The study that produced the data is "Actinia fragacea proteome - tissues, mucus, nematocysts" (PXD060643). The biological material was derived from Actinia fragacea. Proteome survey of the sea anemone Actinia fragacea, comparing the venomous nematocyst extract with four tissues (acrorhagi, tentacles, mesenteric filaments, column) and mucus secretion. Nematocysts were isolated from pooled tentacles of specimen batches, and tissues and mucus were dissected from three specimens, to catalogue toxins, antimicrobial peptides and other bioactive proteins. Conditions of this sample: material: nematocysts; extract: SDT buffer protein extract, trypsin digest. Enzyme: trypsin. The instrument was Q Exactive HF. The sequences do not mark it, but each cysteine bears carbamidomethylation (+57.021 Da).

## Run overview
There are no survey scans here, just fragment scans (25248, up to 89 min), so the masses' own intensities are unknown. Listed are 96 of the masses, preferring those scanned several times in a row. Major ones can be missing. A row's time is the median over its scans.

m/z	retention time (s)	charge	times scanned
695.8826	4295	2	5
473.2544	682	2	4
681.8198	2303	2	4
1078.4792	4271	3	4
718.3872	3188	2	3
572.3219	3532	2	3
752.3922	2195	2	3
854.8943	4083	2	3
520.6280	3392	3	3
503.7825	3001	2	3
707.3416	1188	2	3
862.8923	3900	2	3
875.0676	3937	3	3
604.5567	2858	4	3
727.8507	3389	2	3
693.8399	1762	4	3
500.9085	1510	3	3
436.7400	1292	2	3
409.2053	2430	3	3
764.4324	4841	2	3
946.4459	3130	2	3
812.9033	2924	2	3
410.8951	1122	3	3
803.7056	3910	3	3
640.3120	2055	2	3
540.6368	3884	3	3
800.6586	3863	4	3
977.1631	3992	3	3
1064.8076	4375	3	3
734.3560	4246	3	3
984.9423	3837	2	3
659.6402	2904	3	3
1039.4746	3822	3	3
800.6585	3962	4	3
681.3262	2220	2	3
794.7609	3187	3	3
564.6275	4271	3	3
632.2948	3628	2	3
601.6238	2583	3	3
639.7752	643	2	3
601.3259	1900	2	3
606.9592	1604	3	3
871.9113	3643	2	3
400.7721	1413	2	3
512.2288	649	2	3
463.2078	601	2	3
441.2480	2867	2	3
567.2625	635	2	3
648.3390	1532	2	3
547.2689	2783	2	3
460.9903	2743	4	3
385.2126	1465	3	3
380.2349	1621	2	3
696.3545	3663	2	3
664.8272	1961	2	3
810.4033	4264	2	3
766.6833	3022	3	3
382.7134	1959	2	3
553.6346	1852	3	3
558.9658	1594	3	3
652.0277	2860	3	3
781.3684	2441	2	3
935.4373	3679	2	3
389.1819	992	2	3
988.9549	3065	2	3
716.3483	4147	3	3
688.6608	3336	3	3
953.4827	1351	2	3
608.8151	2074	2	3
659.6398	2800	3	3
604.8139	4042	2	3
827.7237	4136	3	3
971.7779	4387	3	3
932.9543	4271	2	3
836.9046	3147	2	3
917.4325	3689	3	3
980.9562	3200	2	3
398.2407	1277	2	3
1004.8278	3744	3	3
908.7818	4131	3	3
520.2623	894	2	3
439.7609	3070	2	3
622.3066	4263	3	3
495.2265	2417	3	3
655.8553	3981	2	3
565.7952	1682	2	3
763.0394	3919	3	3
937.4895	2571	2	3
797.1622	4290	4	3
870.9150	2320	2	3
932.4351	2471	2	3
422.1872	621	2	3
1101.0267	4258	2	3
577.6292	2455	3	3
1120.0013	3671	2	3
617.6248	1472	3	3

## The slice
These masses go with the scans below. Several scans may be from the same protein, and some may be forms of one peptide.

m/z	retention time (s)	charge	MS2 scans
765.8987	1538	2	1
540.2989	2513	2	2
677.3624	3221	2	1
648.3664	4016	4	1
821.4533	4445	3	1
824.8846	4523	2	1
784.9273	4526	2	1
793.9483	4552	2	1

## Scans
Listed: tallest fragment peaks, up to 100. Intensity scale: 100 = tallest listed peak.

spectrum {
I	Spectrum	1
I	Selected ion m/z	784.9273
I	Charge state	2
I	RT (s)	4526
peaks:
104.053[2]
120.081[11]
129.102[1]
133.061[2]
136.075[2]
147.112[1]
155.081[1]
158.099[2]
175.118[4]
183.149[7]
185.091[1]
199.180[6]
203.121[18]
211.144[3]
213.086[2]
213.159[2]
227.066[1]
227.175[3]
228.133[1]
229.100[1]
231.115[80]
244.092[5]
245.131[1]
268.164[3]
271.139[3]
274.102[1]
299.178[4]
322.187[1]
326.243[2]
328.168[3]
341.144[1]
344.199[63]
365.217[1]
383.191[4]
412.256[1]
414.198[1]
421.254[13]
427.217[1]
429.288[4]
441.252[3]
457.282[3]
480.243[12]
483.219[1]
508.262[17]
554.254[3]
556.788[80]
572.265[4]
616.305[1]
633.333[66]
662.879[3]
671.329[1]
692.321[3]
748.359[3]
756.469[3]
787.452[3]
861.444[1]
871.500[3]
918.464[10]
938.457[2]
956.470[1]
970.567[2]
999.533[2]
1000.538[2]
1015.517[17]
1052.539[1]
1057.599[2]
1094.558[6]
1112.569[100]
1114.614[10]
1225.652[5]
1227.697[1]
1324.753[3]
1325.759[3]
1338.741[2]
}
Fragment assignments:
104.053	M immonium
120.081	F immonium
155.081	internal PG
175.118	y1
183.149	internal IP-28
185.091	internal DP-28
199.180	internal II-28
203.121	a2
211.144	internal IP
213.086	internal DP
213.159	internal VI
227.175	internal II
231.115	b2
268.164	internal PGL
322.187	y2
326.243	internal VII
344.199	b3
365.217	internal IPPG
383.191	internal PGLD
421.254	y3
429.288	a4
457.282	b4
480.243	internal PPGLD
508.262	y9(2+)
556.788	y10(2+)
616.305	y5-17
633.333	y5
748.359	y6
861.444	y7
918.464	y8
1015.517	y9
1094.558	y10-18
1112.569	y10
1225.652	y11
1338.741	y12
Proposed peptides:
  MVIIPPGLDPDVFR (99%)
From: Uncharacterized protein LOC116295926 (LOC116295926, A0A6P8I4M2, Actinia tenebrosa)

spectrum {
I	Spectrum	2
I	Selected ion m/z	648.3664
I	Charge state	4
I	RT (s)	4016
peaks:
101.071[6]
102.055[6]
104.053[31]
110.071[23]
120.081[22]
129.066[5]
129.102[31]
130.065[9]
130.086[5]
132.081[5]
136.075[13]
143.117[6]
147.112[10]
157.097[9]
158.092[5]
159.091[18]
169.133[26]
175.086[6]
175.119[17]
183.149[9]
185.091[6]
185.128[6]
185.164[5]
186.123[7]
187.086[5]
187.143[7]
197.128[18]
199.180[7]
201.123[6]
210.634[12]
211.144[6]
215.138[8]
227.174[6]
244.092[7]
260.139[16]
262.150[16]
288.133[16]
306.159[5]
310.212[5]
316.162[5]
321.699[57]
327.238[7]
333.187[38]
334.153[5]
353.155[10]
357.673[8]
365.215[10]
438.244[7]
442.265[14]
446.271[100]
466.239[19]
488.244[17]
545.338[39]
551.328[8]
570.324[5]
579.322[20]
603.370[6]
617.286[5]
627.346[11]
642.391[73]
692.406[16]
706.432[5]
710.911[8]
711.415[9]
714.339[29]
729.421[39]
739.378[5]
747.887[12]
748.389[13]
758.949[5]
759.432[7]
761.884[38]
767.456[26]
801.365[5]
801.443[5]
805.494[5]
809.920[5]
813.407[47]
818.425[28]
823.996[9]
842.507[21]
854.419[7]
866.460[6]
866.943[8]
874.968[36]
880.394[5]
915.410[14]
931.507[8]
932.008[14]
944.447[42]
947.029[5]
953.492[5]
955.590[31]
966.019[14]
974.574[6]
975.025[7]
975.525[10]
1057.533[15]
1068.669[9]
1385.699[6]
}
Fragment assignments:
101.071	Q immonium
104.053	M immonium
110.071	H immonium
129.066	internal GA
157.097	internal SP-28
158.092	y1-17
169.133	internal PV-28
175.119	y1
185.091	internal SP
185.128	internal IA
187.143	internal LT-28
197.128	internal PV
199.180	internal IL-28
201.123	internal LS
211.144	b2-17
215.138	internal LT
227.174	internal IL
244.092	internal DQ
262.150	y2
310.212	b3-17
316.162	y3-17
321.699	y6(2+)
327.238	b3
333.187	y3
353.155	internal TNH
365.215	y7(2+)
442.265	b4
446.271	y4
466.239	internal LTNH
545.338	y5
570.324	b5
603.370	y11(2+)
627.346	b6
642.391	y6
710.911	y13(2+)
711.415	y7-18
729.421	y7
758.949	y14-17(2+)
761.884	b14(2+)
767.456	y14(2+)
809.920	b15-17(2+)
813.407	b8
818.425	b15(2+)
823.996	y15(2+)
842.507	y8
866.460	b16-17(2+)
874.968	b16(2+)
931.507	b17(2+)
932.008	b17(2+) iso1
944.447	b9
947.029	y17(2+)
955.590	y9
966.019	b18-18(2+)
975.025	b18(2+)
975.525	b18(2+) iso1
1057.533	b10
1068.669	y10
1385.699	b13
Proposed peptides:
  KVVDQGADMILTNHILLSPVIASR (99%)
From: Uncharacterized protein LOC116295926 (LOC116295926, A0A6P8I4M2, Actinia tenebrosa)

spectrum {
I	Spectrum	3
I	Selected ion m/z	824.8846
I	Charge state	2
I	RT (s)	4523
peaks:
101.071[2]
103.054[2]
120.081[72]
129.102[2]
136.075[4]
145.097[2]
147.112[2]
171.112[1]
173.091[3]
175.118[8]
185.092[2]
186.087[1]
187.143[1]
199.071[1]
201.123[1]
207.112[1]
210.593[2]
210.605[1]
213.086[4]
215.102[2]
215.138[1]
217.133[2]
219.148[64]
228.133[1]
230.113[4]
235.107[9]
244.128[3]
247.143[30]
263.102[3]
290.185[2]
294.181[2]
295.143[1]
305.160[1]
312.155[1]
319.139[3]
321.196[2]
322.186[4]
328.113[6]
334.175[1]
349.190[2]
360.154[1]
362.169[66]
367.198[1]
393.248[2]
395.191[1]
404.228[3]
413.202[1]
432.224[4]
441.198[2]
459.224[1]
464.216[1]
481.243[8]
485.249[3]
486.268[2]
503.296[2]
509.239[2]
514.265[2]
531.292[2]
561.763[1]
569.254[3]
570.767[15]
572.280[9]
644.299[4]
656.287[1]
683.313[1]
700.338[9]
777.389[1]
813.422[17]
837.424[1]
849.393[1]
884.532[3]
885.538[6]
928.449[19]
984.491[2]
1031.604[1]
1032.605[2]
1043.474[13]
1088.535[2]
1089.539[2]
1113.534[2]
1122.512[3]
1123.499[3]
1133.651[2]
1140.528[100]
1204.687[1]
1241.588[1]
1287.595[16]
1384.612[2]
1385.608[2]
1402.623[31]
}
Fragment assignments:
101.071	Q immonium
120.081	F immonium
136.075	Y immonium
175.118	y1
185.092	internal PD-28
213.086	internal PD
215.102	internal VD
219.148	a2
235.107	internal DF-28
247.143	b2
263.102	internal DF
305.160	y2-17
322.186	y2
328.113	internal PDD
334.175	a3
360.154	internal DFP
362.169	b3
441.198	internal PDDL
459.224	internal VDFP
481.243	a4
485.249	y3
509.239	b4
561.763	y9-18(2+)
569.254	internal PDDLQ
570.767	y9(2+)
572.280	y4
644.299	y10(2+)
656.287	internal PDDLQS
683.313	y5-17
700.338	y5
813.422	y6
928.449	y7
1043.474	y8
1122.512	y9-18
1123.499	y9-17
1140.528	y9
1287.595	y10
1384.612	y11-18
1385.608	y11-18 iso1
1402.623	y11
Proposed peptides:
  FVDFPDDLQSYFR (99%)
From: Uncharacterized protein LOC116295926 (LOC116295926, A0A6P8I4M2, Actinia tenebrosa)

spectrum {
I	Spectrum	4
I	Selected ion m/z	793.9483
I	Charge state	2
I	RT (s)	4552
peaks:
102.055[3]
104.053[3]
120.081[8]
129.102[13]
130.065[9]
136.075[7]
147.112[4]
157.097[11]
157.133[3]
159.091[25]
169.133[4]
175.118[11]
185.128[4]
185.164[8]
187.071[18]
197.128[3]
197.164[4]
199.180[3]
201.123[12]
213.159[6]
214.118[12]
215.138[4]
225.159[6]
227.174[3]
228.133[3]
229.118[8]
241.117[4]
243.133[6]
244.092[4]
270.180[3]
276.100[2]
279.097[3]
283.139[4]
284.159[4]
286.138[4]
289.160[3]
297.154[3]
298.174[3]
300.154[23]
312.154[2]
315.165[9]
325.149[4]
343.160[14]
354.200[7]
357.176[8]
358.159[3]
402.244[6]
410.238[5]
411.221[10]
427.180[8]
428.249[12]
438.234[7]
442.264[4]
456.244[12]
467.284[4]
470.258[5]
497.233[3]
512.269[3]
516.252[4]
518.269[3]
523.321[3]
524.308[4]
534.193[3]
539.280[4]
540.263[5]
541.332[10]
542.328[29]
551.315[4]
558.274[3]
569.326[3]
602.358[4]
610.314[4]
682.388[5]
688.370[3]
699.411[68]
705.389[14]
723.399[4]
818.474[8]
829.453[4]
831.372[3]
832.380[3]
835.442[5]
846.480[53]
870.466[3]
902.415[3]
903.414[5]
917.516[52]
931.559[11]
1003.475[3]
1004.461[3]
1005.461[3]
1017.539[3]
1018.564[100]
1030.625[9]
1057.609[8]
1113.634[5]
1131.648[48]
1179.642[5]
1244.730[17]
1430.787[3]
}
Fragment assignments:
102.055	E immonium
120.081	F immonium
129.102	a2
157.097	b2
175.118	y1
187.071	internal GE
197.128	internal LT-18
199.180	internal LL-28
201.123	internal SI
214.118	b3
215.138	internal LT
227.174	internal LL
228.133	internal LN
243.133	internal EL
286.138	internal VGE
289.160	y2
298.174	internal PSI
300.154	internal GEL
315.165	a4
325.149	b4-18
343.160	b4
402.244	y3
428.249	a5
438.234	b5-18
456.244	b5
541.332	a6
551.315	b6-18
569.326	b6
602.358	y5
682.388	y6-17
699.411	y6
723.399	b8-18
829.453	y7-17
846.480	y7
870.466	b9-18
917.516	y8
1018.564	y9
1113.634	y10-18
1131.648	y10
1244.730	y11
1430.787	y13
Proposed peptides:
  GVGELLTAFPSILNR (99%)
From: Uncharacterized protein LOC116295926 (LOC116295926, A0A6P8I4M2, Actinia tenebrosa)

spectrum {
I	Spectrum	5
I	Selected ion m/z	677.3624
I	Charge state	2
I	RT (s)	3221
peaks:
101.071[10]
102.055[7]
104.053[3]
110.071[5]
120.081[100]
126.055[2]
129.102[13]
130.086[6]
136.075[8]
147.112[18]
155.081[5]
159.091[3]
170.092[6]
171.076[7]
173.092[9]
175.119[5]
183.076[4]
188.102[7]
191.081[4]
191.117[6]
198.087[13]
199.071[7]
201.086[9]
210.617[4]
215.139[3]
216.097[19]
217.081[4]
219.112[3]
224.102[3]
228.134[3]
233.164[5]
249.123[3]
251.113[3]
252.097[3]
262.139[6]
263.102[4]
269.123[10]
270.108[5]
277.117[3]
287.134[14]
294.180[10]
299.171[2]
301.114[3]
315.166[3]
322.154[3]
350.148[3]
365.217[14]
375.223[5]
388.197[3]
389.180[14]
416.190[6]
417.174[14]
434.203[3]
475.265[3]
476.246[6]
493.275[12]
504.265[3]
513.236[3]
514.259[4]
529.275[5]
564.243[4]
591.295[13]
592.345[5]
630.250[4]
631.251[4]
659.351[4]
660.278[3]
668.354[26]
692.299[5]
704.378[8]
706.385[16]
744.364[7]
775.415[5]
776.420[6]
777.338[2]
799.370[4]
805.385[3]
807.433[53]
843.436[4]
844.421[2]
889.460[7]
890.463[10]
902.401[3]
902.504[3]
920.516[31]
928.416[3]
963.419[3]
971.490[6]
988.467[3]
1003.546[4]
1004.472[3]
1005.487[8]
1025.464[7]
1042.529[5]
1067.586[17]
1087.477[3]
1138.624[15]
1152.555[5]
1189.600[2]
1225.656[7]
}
Fragment assignments:
101.071	a1
120.081	F immonium
129.102	y1-18
130.086	y1-17
147.112	y1
188.102	a2
191.117	internal AF-28
198.087	b2-18
199.071	b2-17
215.139	internal LT
216.097	b2
219.112	internal AF
228.134	internal VQ
269.123	b3-18
270.108	b3-17
287.134	b3
294.180	y2
299.171	internal VQA
315.166	internal TNV
365.217	y3
416.190	b4-18
417.174	b4-17
434.203	b4
475.265	y4-18
476.246	y4-17
493.275	y4
529.275	b5-18
592.345	y5
668.354	parent-18(2+)
706.385	y6
744.364	b7-18
807.433	y7
843.436	b8-18
844.421	b8-17
902.504	y8-18
920.516	y8
971.490	b9-18
1042.529	b10-18
1067.586	y9
1138.624	y10
1189.600	b11-18
1225.656	y11
Proposed peptides:
  QSAFLTNVQAFK (99%)
From: Uncharacterized protein LOC116295926 (LOC116295926, A0A6P8I4M2, Actinia tenebrosa)
Another precursor seems to contribute: EAFDNAISELDK (2+, m/z 676.32): b2 201.086, y2 262.139, y3 375.223, y4 504.265, y5 591.295, y6 704.378, y7 775.415, y8 889.460

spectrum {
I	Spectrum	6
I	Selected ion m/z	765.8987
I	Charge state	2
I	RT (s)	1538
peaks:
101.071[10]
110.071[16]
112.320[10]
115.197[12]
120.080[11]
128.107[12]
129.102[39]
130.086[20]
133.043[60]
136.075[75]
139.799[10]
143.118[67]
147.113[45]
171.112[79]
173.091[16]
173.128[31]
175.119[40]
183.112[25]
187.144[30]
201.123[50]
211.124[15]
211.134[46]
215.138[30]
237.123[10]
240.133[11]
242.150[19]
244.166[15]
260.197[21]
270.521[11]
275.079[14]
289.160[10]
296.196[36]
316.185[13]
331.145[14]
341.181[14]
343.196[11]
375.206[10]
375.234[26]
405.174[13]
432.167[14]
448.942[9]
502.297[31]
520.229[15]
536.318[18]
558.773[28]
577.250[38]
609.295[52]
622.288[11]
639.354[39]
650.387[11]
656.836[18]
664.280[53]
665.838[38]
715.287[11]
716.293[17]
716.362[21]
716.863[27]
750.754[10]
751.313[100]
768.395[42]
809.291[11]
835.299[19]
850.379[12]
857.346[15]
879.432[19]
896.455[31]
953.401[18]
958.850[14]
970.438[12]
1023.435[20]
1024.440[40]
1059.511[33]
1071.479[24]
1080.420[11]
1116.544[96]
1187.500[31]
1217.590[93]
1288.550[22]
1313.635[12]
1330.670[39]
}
Fragment assignments:
101.071	Q immonium
110.071	H immonium
129.102	y1-18
130.086	y1-17
136.075	Y immonium
147.113	y1
173.128	a2
183.112	b2-18
187.144	internal TI-28
201.123	b2
215.138	internal TI
242.150	internal QL
260.197	y2
296.196	b3-18
316.185	internal TIT
502.297	y4
558.773	y9(2+)
609.295	y10(2+)
639.354	y5
656.836	y11-18(2+)
665.838	y11(2+)
716.362	y12(2+)
716.863	y12(2+) iso1
768.395	y6
879.432	y7-17
896.455	y7
1059.511	y8
1116.544	y9
1217.590	y10
1313.635	y11-17
1330.670	y11
Proposed peptides:
  VTITGYQEHNQLK (99%)
From: Uncharacterized protein LOC116295926 (LOC116295926, A0A6P8I4M2, Actinia tenebrosa)

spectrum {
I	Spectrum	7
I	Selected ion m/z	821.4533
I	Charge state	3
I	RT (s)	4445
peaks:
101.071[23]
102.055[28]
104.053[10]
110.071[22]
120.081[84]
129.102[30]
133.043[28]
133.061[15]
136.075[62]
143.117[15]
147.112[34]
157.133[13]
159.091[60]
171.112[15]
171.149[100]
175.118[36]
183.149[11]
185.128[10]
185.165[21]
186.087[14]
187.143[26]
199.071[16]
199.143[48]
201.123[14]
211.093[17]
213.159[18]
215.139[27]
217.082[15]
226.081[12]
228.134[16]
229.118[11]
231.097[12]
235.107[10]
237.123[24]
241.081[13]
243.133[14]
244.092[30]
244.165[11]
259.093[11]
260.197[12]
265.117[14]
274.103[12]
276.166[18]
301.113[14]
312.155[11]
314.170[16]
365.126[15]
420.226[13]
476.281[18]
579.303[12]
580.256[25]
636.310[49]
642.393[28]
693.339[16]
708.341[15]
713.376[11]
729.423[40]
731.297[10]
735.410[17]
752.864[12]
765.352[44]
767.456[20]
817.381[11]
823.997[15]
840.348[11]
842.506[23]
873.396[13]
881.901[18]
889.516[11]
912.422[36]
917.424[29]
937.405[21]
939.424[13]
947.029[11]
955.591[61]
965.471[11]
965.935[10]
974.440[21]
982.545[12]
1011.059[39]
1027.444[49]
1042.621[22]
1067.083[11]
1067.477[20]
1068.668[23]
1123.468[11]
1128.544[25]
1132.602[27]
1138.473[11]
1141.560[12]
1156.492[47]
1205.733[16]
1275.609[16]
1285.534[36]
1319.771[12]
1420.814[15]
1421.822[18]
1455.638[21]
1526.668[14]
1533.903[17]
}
Compared with scan 2, this peptide measures about 128.10 Da lighter. Recurring here: that scan's y6, y7, y8, y9, y10, y14(2+), y15(2+) and y17(2+). Shifted by that mass: that scan's b3 to 199.143 (b2 here), b4 to 314.170 (b3 here).
Fragment assignments:
101.071	Q immonium
104.053	M immonium
110.071	H immonium
171.149	a2
175.118	y1
199.143	b2
244.092	internal GAD
301.113	internal DQG
314.170	b3
642.393	y6
729.423	y7
767.456	y14(2+)
823.997	y15(2+)
842.506	y8
889.516	y16(2+)
947.029	y17(2+)
955.591	y9
982.545	y18(2+)
1011.059	y19(2+)
1068.668	y10
1132.602	y21(2+)
1205.733	y11
1319.771	y12
1420.814	y13
1421.822	y13 iso1
1533.903	y14
Proposed peptides:
  VVDQGADMILTNHILLSPVIASR (99%)
From: Uncharacterized protein LOC116295926 (LOC116295926, A0A6P8I4M2, Actinia tenebrosa)
Another precursor seems to contribute: TYSCTVQVAGLEEDFECSITR (3+, m/z 822.37): b2 265.117, y2 276.166, y4 476.281, y5 636.310, y6 765.352, b7 840.348, y7 912.422, b8 939.424, y8 1027.444, b10 1067.477, y9 1156.492, y10 1285.534, y12 1455.638, y13 1526.668

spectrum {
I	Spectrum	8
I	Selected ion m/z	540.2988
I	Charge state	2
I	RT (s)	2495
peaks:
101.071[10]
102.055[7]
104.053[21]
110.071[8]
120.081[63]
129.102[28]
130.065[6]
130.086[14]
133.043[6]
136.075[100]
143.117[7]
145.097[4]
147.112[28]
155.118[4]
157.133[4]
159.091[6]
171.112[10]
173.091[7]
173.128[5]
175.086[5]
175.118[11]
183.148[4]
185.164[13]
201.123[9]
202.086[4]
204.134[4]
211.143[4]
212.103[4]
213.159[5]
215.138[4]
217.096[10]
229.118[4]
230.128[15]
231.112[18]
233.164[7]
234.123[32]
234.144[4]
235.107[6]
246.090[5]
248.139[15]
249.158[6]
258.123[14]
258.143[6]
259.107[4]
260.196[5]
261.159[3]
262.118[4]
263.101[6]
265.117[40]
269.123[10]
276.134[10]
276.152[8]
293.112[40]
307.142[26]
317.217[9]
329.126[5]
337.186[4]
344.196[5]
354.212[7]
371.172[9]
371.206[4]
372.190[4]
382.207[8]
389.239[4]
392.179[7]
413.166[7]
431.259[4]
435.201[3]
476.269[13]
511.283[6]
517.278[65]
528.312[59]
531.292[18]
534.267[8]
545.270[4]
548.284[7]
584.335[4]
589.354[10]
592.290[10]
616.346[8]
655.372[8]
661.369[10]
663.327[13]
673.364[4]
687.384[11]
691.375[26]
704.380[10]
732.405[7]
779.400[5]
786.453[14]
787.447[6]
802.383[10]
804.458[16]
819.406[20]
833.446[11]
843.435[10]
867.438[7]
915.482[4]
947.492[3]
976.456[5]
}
Fragment assignments:
101.071	a1
120.081	F immonium
129.102	y1-18
130.086	y1-17
136.075	Y immonium
147.112	y1
248.139	a2
258.123	b2-18
259.107	b2-17
260.196	y2
269.123	internal PNG
276.134	b2
317.217	y3
371.206	b3-18
372.190	b3-17
382.207	internal PNGI
431.259	y4
476.269	y8(2+)
511.283	y5-17
528.312	y5
531.292	parent-18(2+)
534.267	b4-18
691.375	y6
802.383	b7-18
804.458	y7
Proposed peptides:
  QFIYPNGIK (99%)
From: Uncharacterized protein LOC116295926 (LOC116295926, A0A6P8I4M2, Actinia tenebrosa)
Another precursor seems to contribute: NFDDISIEK (2+, m/z 540.76): b2 262.118, y3 389.239, y5 589.354, y6 704.380, y7 819.406

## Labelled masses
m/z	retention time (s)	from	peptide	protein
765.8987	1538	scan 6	VTITGYQEHNQLK	Uncharacterized protein LOC116295926 (A0A6P8I4M2)
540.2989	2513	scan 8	QFIYPNGIK	Uncharacterized protein LOC116295926 (A0A6P8I4M2)
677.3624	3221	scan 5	QSAFLTNVQAFK	Uncharacterized protein LOC116295926 (A0A6P8I4M2)
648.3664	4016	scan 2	KVVDQGADMILTNHILLSPVIASR	Uncharacterized protein LOC116295926 (A0A6P8I4M2)
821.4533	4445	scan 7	VVDQGADMILTNHILLSPVIASR	Uncharacterized protein LOC116295926 (A0A6P8I4M2)
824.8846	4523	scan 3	FVDFPDDLQSYFR	Uncharacterized protein LOC116295926 (A0A6P8I4M2)
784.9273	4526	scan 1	MVIIPPGLDPDVFR	Uncharacterized protein LOC116295926 (A0A6P8I4M2)
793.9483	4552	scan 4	GVGELLTAFPSILNR	Uncharacterized protein LOC116295926 (A0A6P8I4M2)

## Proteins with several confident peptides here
- Scans 1, 2, 3, 4, 5, 6, 7 and 8: 8 peptides of Uncharacterized protein LOC116295926 (LOC116295926, A0A6P8I4M2, Actinia tenebrosa). These scans cover residues 117-140, 211-224, 233-244, 313-327, 369-381, 391-403 and 493-501 of its 539 residues.